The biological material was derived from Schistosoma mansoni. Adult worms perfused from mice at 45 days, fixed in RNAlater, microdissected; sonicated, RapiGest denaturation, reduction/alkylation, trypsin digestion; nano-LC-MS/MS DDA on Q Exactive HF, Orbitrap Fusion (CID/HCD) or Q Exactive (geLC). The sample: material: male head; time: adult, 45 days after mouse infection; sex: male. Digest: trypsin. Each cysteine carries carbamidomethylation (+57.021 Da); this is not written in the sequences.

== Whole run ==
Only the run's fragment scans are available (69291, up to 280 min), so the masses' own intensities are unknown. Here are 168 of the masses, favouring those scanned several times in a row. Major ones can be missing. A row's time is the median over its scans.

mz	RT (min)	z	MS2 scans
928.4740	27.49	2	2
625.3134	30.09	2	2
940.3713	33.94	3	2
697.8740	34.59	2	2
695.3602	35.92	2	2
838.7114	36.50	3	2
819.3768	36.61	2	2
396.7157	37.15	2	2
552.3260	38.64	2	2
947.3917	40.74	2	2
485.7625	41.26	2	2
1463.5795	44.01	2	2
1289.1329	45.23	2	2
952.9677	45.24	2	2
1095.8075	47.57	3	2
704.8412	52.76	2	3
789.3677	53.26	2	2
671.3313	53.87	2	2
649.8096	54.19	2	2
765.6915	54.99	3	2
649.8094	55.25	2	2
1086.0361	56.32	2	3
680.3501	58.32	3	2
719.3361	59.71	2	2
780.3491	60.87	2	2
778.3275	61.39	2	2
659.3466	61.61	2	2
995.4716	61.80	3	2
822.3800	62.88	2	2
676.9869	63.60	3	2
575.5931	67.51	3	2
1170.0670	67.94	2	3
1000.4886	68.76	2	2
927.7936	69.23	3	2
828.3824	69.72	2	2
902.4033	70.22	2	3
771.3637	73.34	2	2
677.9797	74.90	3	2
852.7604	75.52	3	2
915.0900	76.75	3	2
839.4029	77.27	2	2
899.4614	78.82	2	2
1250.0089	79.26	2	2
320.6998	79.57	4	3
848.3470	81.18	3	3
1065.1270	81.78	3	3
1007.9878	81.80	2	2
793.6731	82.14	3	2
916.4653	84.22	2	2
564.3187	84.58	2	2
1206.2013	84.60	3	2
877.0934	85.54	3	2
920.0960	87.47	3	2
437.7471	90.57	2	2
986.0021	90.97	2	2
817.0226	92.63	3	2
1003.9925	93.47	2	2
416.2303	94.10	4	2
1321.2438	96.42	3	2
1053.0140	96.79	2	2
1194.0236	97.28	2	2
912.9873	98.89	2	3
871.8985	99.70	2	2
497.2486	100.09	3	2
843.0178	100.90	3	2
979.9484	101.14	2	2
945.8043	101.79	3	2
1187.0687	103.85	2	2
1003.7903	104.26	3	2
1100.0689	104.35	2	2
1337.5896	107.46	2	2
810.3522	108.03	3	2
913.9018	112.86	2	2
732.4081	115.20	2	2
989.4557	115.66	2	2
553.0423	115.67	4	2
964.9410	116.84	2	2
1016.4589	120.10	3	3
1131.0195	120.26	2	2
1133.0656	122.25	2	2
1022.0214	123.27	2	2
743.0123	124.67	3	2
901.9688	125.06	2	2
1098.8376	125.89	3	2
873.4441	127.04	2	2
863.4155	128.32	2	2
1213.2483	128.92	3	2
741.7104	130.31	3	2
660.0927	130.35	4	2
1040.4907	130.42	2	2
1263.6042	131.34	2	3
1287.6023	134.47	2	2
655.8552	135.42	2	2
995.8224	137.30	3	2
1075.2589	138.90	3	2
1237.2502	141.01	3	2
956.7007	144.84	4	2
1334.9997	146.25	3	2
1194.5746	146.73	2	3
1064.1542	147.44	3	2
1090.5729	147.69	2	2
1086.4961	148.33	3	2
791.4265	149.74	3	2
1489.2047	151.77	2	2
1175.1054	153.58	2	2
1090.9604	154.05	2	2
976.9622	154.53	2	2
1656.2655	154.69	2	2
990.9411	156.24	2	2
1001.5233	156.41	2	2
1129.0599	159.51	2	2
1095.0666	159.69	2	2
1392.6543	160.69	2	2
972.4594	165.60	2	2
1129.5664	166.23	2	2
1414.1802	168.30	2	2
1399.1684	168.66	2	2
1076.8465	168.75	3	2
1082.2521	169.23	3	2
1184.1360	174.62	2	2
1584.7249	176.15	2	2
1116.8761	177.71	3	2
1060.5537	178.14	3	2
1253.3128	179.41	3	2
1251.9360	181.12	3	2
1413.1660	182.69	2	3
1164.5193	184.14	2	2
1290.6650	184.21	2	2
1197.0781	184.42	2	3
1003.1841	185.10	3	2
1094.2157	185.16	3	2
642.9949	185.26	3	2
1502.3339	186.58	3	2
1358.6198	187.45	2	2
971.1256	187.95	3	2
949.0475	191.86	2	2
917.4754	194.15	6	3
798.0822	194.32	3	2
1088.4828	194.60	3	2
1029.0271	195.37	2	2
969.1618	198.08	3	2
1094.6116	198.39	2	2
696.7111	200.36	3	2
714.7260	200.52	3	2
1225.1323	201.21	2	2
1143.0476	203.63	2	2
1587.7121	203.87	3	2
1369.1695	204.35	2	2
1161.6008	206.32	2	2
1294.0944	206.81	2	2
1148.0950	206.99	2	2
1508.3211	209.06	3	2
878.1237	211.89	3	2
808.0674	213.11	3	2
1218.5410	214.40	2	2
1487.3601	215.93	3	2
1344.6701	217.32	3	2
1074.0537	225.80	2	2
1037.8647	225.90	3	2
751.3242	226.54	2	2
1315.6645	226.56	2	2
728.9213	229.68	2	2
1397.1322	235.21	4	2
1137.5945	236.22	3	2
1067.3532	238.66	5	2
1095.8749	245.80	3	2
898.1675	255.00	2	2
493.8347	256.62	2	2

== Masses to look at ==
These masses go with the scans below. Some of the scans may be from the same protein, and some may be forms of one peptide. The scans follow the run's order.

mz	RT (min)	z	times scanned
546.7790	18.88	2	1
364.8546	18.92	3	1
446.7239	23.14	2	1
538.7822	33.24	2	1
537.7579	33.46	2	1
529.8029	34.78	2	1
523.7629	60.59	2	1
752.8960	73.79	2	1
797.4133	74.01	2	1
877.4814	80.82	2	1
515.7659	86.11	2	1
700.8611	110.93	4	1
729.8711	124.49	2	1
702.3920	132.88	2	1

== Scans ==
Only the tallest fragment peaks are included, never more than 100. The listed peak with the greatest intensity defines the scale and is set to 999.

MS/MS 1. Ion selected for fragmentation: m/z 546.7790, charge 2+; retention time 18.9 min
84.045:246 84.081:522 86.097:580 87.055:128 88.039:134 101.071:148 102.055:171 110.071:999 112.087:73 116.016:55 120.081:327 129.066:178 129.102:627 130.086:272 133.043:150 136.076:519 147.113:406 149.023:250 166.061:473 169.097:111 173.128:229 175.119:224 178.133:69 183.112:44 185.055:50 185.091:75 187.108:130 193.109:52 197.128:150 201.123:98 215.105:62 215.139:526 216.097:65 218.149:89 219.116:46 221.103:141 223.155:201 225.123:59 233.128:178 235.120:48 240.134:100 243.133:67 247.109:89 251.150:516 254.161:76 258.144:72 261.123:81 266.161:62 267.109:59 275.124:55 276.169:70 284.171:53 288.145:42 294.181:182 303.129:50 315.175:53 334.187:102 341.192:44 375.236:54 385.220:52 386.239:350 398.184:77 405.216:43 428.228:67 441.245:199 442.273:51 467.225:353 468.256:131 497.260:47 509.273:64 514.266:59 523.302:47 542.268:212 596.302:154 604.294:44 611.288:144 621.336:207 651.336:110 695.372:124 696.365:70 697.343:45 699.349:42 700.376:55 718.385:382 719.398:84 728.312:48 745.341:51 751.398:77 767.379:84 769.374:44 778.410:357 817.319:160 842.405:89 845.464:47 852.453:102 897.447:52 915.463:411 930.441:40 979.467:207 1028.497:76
Peak identities:
147.113,y(1) +K
294.181,y(2) +F
509.273,y(4) +SQ
596.302,y(5) +S
695.372,y(6) +V
842.405,y(7) +M(+15.99)
979.467,y(8) +H
251.150,b(2) +IH
398.184,b(3) +M(+15.99)
129.102,y(1)-H2O
130.086,y(1)-NH3
276.169,y(2)-H2O
405.216,y(3)-NH3
778.410,y(7)-CH4SO
915.463,y(8)-CH4SO
334.187,b(3)-CH4SO
223.155,a(2)
303.129,internal-SSQ
84.045,imm Q-NH3
84.081,imm K-NH3
86.097,imm L/I
101.071,imm Q
110.071,imm H
120.081,imm F
Match: IHM(+15.99)VSSQFK (99%)

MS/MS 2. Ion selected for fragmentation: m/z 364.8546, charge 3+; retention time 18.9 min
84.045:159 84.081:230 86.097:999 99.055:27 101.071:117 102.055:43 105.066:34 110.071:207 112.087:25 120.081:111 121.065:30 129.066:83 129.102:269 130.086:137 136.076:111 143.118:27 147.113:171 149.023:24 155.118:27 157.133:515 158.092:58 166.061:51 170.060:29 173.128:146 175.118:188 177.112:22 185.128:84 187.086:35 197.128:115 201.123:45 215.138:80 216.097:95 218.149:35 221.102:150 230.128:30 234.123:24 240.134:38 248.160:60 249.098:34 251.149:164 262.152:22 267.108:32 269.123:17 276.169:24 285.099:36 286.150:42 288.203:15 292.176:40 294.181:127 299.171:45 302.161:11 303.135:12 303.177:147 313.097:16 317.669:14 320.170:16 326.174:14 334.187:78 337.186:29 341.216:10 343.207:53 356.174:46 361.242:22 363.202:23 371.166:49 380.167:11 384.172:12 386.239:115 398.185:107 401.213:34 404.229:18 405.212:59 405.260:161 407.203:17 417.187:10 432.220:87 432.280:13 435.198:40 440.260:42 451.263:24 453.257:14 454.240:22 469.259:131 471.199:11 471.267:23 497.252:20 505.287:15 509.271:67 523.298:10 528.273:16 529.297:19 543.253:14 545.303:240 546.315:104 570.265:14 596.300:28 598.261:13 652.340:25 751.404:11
The same neutral mass as scan 1, in a different charge state and at about the same time. The peaks in common include scan 1's b(2), b(3), y(1), y(2), y(4) and y(5).
Peak identities:
147.113,y(1) +K
294.181,y(2) +F
509.271,y(4) +SQ
596.300,y(5) +S
251.149,b(2) +IH
398.185,b(3) +M(+15.99)
497.252,b(4) +V
129.102,y(1)-H2O
130.086,y(1)-NH3
276.169,y(2)-H2O
404.229,y(3)-H2O
405.212,y(3)-NH3
334.187,b(3)-CH4SO
469.259,a(4)
384.172,internal-HM(+15.99)V
471.199,internal-HM(+15.99)VS
84.045,imm Q-NH3
84.081,imm K-NH3
86.097,imm L/I
101.071,imm Q
110.071,imm H
120.081,imm F
Match: IHM(+15.99)VSSQFK (99%)

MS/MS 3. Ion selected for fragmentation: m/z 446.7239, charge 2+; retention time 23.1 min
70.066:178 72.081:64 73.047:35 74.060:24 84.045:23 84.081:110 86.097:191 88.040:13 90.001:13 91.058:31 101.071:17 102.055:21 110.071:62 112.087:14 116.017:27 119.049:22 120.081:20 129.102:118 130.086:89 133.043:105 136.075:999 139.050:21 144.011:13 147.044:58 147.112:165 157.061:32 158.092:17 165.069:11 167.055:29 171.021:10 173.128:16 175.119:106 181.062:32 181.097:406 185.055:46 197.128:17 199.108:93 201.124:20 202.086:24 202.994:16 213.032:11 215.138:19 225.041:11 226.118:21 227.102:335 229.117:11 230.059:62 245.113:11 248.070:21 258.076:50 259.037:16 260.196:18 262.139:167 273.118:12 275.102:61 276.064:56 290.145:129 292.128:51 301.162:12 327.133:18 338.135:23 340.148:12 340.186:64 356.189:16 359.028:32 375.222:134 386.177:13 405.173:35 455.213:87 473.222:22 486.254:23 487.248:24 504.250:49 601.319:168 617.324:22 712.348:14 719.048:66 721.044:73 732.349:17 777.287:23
Peak identities:
147.112,y(1) +K
262.139,y(2) +D
375.222,y(3) +I
601.319,y(5) +PE
301.162,y(5)++
292.128,b(2) +YQ
129.102,y(1)-H2O
130.086,y(1)-NH3
245.113,y(2)-NH3
486.254,y(4)-H2O
712.348,y(6)-NH3
356.189,y(6)-H2O++
275.102,b(2)-NH3
199.108,internal-PE-CO
201.124,internal-ID-CO
226.118,internal-QP
227.102,internal-PE
229.117,internal-ID
340.186,internal-PEI
455.213,internal-PEID
70.066,imm P
84.045,imm E-H2O
84.081,imm K-NH3
86.097,imm L/I
88.040,imm D
101.071,imm Q
102.055,imm E
136.075,imm Y
Match: YQPEIDK (80%)

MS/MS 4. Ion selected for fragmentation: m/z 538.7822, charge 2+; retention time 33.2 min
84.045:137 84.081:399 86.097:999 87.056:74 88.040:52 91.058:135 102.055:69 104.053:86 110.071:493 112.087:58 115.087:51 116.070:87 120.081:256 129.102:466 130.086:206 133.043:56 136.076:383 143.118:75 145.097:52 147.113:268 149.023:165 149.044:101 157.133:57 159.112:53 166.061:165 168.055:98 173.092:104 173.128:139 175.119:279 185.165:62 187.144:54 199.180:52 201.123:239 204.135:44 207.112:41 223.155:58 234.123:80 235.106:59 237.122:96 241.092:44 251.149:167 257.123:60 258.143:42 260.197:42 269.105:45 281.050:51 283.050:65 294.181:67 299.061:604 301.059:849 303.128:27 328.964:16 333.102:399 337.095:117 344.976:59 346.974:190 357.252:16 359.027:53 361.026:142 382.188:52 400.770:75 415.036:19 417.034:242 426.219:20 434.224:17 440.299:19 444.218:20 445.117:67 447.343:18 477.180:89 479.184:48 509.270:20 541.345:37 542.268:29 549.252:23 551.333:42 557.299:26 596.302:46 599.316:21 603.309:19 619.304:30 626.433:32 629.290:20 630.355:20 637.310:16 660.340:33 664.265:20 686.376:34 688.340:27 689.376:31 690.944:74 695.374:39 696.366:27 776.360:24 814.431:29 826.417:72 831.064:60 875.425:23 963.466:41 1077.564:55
Against scan 2, this peptide measures about 15.99 Da lighter. Shared peaks include scan 2's b(2), y(1), y(2), y(4) and y(5). Moved by the same mass: that scan's b(3) to 382.188.
Peak identities:
147.113,y(1) +K
294.181,y(2) +F
509.270,y(4) +SQ
596.302,y(5) +S
695.374,y(6) +V
826.417,y(7) +M
963.466,y(8) +H
251.149,b(2) +IH
382.188,b(3) +M
129.102,y(1)-H2O
130.086,y(1)-NH3
637.310,b(6)-H2O
223.155,a(2)
303.128,internal-SSQ
84.045,imm Q-NH3
84.081,imm K-NH3
86.097,imm L/I
104.053,imm M
110.071,imm H
120.081,imm F
Match: IHMVSSQFK (99%)

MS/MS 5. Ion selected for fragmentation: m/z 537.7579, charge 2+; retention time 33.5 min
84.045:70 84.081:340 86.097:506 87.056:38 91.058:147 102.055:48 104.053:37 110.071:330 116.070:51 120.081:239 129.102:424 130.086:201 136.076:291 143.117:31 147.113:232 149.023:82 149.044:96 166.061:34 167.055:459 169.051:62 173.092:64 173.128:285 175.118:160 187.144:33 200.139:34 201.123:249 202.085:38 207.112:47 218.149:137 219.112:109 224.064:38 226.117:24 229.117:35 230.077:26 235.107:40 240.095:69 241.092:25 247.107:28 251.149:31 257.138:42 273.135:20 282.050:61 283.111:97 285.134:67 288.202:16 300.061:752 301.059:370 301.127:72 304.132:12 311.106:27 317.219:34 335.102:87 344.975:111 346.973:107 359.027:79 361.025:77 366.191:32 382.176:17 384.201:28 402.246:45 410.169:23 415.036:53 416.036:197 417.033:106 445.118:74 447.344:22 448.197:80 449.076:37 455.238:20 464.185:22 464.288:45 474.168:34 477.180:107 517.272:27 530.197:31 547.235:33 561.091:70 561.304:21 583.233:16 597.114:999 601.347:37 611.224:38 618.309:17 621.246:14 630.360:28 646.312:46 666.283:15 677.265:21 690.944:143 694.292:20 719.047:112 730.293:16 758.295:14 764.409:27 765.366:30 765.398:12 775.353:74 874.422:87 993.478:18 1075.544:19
Peak identities:
147.113,y(1) +K
218.149,y(2) +A
317.219,y(3) +V
464.288,y(4) +F
601.347,y(5) +H
764.409,y(6) +Y
311.106,b(2) +M(+15.99)Y
474.168,b(3) +Y
611.224,b(4) +H
758.295,b(5) +F
129.102,y(1)-H2O
130.086,y(1)-NH3
200.139,y(2)-H2O
201.123,y(2)-NH3
247.107,b(2)-CH4SO
410.169,b(3)-CH4SO
283.111,a(2)
583.233,a(4)
384.201,internal-HFV
448.197,internal-YHF
455.238,internal-HFVA
84.081,imm K-NH3
104.053,imm M
110.071,imm H
120.081,imm F
136.076,imm Y
Match: M(+15.99)YYHFVAK (99%)

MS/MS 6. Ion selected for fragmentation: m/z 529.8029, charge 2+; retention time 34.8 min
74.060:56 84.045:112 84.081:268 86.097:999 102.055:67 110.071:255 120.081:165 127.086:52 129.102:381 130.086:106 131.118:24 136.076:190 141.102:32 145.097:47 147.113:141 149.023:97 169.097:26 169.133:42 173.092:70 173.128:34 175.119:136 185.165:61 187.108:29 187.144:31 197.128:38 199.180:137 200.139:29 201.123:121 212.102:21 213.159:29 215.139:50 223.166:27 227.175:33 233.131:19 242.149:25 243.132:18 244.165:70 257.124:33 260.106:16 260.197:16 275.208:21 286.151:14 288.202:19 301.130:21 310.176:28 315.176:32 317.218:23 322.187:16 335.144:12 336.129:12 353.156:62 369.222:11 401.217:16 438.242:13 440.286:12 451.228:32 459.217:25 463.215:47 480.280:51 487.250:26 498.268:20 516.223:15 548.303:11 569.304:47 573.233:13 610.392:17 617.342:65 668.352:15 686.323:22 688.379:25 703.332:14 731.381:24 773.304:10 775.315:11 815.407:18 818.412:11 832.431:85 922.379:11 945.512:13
Peak identities:
147.113,y(1) +K
260.197,y(2) +L
317.218,y(3) +G
480.280,y(4) +Y
617.342,y(5) +H
731.381,y(6) +N
832.431,y(7) +T
945.512,y(8) +L
227.175,b(2) +IL
129.102,y(1)-H2O
130.086,y(1)-NH3
815.407,y(7)-NH3
199.180,a(2)
187.144,internal-LT-CO
197.128,internal-LT-H2O
215.139,internal-LT
301.130,internal-HY
335.144,internal-TNH-H2O
353.156,internal-TNH
516.223,internal-TNHY
74.060,imm T
84.081,imm K-NH3
86.097,imm L/I
110.071,imm H
136.076,imm Y
Match: ILTNHYGLK (99%)

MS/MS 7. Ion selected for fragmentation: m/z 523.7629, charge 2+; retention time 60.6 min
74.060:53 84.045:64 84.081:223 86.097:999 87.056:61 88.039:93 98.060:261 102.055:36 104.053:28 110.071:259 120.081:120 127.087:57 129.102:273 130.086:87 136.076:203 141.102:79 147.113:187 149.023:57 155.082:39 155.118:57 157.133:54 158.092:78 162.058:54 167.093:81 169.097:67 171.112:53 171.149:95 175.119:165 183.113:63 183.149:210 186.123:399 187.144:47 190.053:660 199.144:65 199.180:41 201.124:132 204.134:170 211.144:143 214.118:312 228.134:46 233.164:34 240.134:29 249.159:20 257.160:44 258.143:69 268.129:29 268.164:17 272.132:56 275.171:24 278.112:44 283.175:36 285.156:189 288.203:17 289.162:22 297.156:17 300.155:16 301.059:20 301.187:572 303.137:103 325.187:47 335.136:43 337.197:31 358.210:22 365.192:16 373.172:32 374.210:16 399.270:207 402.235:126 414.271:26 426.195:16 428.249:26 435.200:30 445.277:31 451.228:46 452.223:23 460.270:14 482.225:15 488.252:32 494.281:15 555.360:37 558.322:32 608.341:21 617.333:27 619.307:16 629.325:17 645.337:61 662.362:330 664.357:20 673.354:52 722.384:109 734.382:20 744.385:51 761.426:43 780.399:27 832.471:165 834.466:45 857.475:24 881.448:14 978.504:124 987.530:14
Peak identities:
147.113,y(1) +K
204.134,y(2) +G
301.187,y(3) +P
402.235,y(4) +T
558.322,y(6) +GV
673.354,y(7) +D
744.385,y(8) +A
857.475,y(9) +L
190.053,b(1) +(+42.01)-M(+15.99)
303.137,b(2) +L
129.102,y(1)-H2O
130.086,y(1)-NH3
186.123,y(2)-H2O
283.175,y(3)-H2O
482.225,b(5)-CH4SO
162.058,a(1)
240.134,internal-GVT-H2O
258.143,internal-GVT
300.155,internal-LAD
373.172,internal-DGVT
74.060,imm T
84.081,imm K-NH3
86.097,imm L/I
88.039,imm D
104.053,imm M
Match: (+42.01)-M(+15.99)LADGVTPGK (99%)

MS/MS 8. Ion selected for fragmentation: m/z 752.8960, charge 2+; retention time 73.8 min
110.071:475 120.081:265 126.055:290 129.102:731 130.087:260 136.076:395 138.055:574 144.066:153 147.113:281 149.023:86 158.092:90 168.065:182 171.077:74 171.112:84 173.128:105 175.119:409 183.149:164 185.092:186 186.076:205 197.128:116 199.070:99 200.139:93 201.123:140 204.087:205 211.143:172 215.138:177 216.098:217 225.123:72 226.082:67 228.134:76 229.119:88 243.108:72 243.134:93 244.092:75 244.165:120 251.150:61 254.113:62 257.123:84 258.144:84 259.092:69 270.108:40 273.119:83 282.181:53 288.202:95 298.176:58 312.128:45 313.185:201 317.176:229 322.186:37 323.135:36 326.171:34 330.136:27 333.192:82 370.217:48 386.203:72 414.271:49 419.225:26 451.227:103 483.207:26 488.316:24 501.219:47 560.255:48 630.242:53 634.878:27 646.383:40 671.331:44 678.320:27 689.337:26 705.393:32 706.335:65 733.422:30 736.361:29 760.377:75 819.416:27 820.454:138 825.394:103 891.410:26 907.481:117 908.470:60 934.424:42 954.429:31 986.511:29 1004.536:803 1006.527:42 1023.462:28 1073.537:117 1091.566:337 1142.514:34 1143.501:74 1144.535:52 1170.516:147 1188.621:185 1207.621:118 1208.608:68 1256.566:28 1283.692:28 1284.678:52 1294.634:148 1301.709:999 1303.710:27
Peak identities:
175.119,y(1) +R
288.202,y(2) +L
488.316,y(4) +LS
646.383,y(6) +SA
733.422,y(7) +S
820.454,y(8) +S
907.481,y(9) +S
1004.536,y(10) +P
1091.566,y(11) +S
1188.621,y(12) +P
211.143,b(2) +LP
298.176,b(3) +S
158.092,y(1)-NH3
183.149,a(2)
138.055,ox HexNAc fragment
144.066,ox HexNAc fragment
168.065,ox HexNAc-2H2O
186.076,ox HexNAc-H2O
204.087,ox HexNAc
1301.709,Y0
Match: LPSPSSSSALSLR, carrying O-linked sugar of composition HexNAc1 (+203.079 Da) at an undetermined site (90%)

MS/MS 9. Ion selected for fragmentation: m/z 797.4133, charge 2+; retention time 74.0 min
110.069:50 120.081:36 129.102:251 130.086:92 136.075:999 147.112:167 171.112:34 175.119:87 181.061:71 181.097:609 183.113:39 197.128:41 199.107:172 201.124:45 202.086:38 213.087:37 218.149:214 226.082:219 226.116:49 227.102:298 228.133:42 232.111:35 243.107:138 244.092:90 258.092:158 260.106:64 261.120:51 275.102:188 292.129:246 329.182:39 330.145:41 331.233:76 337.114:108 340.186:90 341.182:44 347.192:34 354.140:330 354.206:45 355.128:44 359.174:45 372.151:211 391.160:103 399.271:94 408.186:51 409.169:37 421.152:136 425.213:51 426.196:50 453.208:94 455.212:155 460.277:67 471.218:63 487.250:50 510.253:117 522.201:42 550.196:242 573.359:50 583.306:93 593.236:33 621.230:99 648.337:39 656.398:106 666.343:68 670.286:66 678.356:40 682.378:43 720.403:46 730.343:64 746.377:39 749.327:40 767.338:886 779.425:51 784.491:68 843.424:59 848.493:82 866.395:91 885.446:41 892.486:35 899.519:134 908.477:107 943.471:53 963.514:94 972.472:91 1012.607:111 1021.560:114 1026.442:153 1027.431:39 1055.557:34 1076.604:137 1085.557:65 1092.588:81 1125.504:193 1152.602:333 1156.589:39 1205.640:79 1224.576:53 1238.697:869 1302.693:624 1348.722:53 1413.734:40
Peak identities:
147.112,y(1) +K
218.149,y(2) +A
331.233,y(3) +L
460.277,y(4) +E
573.359,y(5) +I
720.403,y(6) +M(+15.99)
848.493,y(7) +K
963.514,y(8) +D
1076.604,y(9) +I
1205.640,y(10) +E
1302.693,y(11) +P
292.129,b(2) +YQ
129.102,y(1)-H2O
130.086,y(1)-NH3
201.124,y(2)-NH3
656.398,y(6)-CH4SO
784.491,y(7)-CH4SO
899.519,y(8)-CH4SO
1012.607,y(9)-CH4SO
1238.697,y(11)-CH4SO
1413.734,y(12)-NH3
275.102,b(2)-NH3
372.151,b(3)-NH3
340.186,internal-PEI
455.212,internal-PEID
583.306,internal-PEIDK
730.343,internal-PEIDKM(+15.99)
136.075,imm Y
Match: YQPEIDKM(+15.99)IELAK (99%)

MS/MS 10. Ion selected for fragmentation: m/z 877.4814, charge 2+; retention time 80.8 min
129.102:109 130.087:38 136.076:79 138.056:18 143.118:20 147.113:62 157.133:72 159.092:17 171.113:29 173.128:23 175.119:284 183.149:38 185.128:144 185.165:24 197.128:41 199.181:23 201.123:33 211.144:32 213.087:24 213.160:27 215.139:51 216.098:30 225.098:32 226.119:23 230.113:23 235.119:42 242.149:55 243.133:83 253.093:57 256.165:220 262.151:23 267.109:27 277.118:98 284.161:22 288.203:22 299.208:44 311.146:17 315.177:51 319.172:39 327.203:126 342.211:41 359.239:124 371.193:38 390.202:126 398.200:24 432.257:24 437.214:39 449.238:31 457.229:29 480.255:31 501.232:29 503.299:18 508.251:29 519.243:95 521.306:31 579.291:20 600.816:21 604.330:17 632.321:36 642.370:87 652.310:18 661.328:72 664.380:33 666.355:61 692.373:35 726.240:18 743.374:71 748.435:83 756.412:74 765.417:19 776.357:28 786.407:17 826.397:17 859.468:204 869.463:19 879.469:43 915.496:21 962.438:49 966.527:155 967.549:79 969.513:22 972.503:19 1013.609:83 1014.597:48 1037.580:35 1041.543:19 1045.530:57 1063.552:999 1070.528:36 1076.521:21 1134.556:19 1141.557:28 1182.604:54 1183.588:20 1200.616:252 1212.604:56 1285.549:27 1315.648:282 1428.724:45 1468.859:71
Peak identities: -
Match: none found

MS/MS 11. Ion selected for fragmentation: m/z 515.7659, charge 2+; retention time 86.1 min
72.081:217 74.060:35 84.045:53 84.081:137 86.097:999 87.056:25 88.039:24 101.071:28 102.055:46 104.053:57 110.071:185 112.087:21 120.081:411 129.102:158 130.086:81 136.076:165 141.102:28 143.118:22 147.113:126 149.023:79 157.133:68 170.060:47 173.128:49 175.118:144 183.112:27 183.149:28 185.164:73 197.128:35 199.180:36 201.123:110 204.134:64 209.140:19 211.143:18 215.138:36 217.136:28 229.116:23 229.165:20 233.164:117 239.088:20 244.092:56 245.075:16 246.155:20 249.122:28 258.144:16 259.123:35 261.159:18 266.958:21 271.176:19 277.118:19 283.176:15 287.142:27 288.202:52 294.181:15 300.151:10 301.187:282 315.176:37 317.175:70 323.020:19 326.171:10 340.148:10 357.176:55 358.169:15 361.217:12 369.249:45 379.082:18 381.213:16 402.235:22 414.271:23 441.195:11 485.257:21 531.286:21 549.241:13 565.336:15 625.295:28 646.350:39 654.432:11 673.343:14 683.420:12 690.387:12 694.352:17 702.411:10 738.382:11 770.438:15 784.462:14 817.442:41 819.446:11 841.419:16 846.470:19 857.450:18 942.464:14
Relative to scan 7, this peptide measures about 15.99 Da lighter. The peaks in common include that scan's y(1), y(2), y(3) and y(4). Moved by the same mass: scan 7's b(2) to 287.142.
Peak identities:
147.113,y(1) +K
204.134,y(2) +G
301.187,y(3) +P
402.235,y(4) +T
287.142,b(2) +(+42.01)-ML
129.102,y(1)-H2O
130.086,y(1)-NH3
283.176,y(3)-H2O
244.092,internal-ADG
258.144,internal-GVT
357.176,internal-LADG
72.081,imm V
74.060,imm T
84.081,imm K-NH3
86.097,imm L/I
88.039,imm D
104.053,imm M
Match: (+42.01)-MLADGVTPGK (99%)

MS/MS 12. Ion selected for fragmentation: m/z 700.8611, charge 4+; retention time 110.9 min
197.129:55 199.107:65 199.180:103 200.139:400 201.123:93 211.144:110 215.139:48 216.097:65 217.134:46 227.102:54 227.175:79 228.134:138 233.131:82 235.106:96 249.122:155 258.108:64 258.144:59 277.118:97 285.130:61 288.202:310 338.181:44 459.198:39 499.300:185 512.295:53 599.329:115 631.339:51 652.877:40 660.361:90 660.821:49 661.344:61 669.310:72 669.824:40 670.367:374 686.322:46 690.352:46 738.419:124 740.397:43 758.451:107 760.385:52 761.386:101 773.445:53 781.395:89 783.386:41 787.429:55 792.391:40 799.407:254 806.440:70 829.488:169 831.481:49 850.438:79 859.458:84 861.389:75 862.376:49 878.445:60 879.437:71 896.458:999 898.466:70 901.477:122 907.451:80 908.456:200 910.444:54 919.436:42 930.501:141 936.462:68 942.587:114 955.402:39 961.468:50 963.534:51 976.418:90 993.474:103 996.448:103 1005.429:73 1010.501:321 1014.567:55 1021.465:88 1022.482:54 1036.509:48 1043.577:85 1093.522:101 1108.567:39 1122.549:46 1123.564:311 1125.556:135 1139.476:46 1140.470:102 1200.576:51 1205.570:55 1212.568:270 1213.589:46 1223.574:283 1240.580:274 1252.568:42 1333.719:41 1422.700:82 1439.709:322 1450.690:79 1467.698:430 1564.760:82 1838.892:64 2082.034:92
Peak identities:
288.202,y(2) +IR
512.295,y(4) +SH
599.329,y(5) +S
670.367,y(6) +A
896.458,y(8) +PE
1010.501,y(9) +N
1123.564,y(10) +I
1333.719,y(12) +PI
228.134,b(2) +NI
686.322,b(6)
799.407,b(7) +I
936.462,b(8) +H
1223.574,b(11) +TEG
660.821,b(12)++ +P
1467.698,b(13) +F
1564.760,b(14) +P
878.445,y(8)-H2O
879.437,y(8)-NH3
993.474,y(9)-NH3
669.310,b(6)-NH3
781.395,b(7)-H2O
919.436,b(8)-NH3
1205.570,b(11)-H2O
1450.690,b(13)-NH3
200.139,a(2)
1439.709,a(13)
199.107,internal-PE-CO
199.180,internal-II-CO
201.123,internal-IS
211.144,internal-PI
227.102,internal-PE
227.175,internal-II
235.106,internal-AY
338.181,internal-SHI
459.198,internal-SAYH
Match: NISAYHIHTEGPFPIINPEASSHIR (99%)

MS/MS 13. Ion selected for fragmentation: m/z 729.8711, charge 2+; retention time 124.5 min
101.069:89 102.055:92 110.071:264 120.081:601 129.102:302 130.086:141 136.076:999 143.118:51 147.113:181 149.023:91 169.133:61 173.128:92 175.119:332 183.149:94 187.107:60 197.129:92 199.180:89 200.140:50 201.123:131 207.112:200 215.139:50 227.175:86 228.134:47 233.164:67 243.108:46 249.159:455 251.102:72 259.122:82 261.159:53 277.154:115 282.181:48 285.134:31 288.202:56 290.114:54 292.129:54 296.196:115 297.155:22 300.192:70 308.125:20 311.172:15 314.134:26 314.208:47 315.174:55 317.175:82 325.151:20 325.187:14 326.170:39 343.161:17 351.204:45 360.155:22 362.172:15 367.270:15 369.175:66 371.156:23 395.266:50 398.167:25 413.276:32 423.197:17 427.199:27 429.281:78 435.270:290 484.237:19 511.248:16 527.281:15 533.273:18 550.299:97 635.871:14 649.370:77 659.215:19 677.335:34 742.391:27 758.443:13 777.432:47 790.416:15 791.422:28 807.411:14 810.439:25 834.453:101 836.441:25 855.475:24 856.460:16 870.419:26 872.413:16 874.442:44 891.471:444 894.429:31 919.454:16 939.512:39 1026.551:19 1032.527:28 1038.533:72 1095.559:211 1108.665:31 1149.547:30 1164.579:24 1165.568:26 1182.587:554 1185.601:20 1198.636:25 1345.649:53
Peak identities:
175.119,y(1) +R
288.202,y(2) +I
435.270,y(3) +F
550.299,y(4) +D
649.370,y(5) +V
777.432,y(6) +Q
834.453,y(7) +G
891.471,y(8) +G
1038.533,y(9) +F
1095.559,y(10) +G
1182.587,y(11) +S
1345.649,y(12) +Y
277.154,b(2) +IY
533.273,y(4)-NH3
874.442,y(8)-NH3
1164.579,y(11)-H2O
1165.568,y(11)-NH3
249.159,a(2)
200.140,internal-QV-CO
228.134,internal-QV
233.164,internal-FI-CO
243.108,internal-GGQ
251.102,internal-YS
261.159,internal-FI
290.114,internal-YSG-H2O
292.129,internal-SGF
308.125,internal-YSG
343.161,internal-QVD
362.172,internal-VDF
101.069,imm Q
120.081,imm F
136.076,imm Y
Match: IYSGFGGQVDFIR (99%)

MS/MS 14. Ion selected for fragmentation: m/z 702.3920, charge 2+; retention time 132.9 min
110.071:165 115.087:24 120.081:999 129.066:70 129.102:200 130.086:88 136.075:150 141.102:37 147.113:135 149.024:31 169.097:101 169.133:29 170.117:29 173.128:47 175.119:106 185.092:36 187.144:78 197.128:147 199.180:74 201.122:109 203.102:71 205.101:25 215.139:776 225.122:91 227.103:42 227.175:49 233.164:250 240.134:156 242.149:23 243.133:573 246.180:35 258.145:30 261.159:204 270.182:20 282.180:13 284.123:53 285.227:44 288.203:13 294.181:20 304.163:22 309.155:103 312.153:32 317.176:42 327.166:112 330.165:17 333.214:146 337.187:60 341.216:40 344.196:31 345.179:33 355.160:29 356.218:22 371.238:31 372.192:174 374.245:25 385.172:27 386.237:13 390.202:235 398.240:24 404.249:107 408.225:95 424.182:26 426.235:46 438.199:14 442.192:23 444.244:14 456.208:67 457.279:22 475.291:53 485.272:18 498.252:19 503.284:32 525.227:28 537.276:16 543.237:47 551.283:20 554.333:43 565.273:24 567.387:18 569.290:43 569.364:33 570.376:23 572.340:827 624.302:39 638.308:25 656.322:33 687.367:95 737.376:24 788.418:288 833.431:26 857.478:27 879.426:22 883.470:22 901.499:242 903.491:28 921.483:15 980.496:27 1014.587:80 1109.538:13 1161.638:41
Peak identities:
147.113,y(1) +K
246.180,y(2) +V
333.214,y(3) +S
404.249,y(4) +A
475.291,y(5) +A
572.340,y(6) +P
687.367,y(7) +D
788.418,y(8) +T
901.499,y(9) +L
1014.587,y(10) +L
1161.638,y(11) +F
243.133,b(2) +EI
390.202,b(3) +F
503.284,b(4) +L
129.102,y(1)-H2O
130.086,y(1)-NH3
386.237,y(4)-H2O
457.279,y(5)-H2O
554.333,y(6)-H2O
225.122,b(2)-H2O
372.192,b(3)-H2O
485.272,b(4)-H2O
215.139,a(2)
141.102,internal-PA-CO
169.097,internal-PA
199.180,internal-LL-CO
227.175,internal-LL
233.164,internal-IF-CO
240.134,internal-PAA
258.145,internal-ASV
261.159,internal-IF
284.123,internal-DPA
312.153,internal-LTD-H2O
327.166,internal-PAAS
330.165,internal-LTD
355.160,internal-DPAA
374.245,internal-IFL
385.172,internal-TDPA
426.235,internal-PAASV
120.081,imm F
Match: EIFLLTDPAASVK (99%)

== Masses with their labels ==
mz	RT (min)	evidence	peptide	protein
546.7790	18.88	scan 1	IHM(+15.99)VSSQFK	Reticulon-like protein (A0A3Q0KD50)
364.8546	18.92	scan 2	IHM(+15.99)VSSQFK	Reticulon-like protein (A0A3Q0KD50)
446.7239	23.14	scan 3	YQPEIDK (uncertain)	Reticulon-like protein (A0A3Q0KD50), if the peptide is right
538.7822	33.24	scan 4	IHMVSSQFK	Reticulon-like protein (A0A3Q0KD50)
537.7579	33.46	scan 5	M(+15.99)YYHFVAK	Reticulon-like protein (A0A3Q0KD50)
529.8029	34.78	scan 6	ILTNHYGLK	UBA domain-containing protein (A0A5K4FD85)
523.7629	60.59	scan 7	(+42.01)-M(+15.99)LADGVTPGK	Reticulon-like protein (A0A3Q0KD50)
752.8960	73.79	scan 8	LPSPSSSSALSLR, carrying O-linked sugar of composition HexNAc1 (+203.079 Da) at an undetermined site	UBA domain-containing protein (A0A5K4FD85)
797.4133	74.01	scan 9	YQPEIDKM(+15.99)IELAK	Reticulon-like protein (A0A3Q0KD50)
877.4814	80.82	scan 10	unassigned	-
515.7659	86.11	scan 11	(+42.01)-MLADGVTPGK	Reticulon-like protein (A0A3Q0KD50)
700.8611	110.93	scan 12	NISAYHIHTEGPFPIINPEASSHIR	Acetyl-CoA hydrolase (G4V5J1)
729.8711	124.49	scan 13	IYSGFGGQVDFIR	Acetyl-CoA hydrolase (G4V5J1)
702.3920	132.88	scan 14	EIFLLTDPAASVK	Reticulon-like protein (A0A3Q0KD50)

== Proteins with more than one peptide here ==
- Scans 1, 2, 4, 5, 7, 9, 11 and 14: 5 peptides of Reticulon-like protein (A0A3Q0KD50). These scans cover residues 1-10, 74-81, 122-134, 172-184 and 187-195 of its 213 residues. Scan 3 may belong here too.
- Scans 6 and 8: 2 peptides of UBA domain-containing protein (A0A5K4FD85). These scans cover residues 50-62 and 97-105 of its 181 residues.
- Scans 12 and 13: 2 peptides of Acetyl-CoA hydrolase (G4V5J1). These scans cover residues 97-121 and 376-388 of its 483 residues.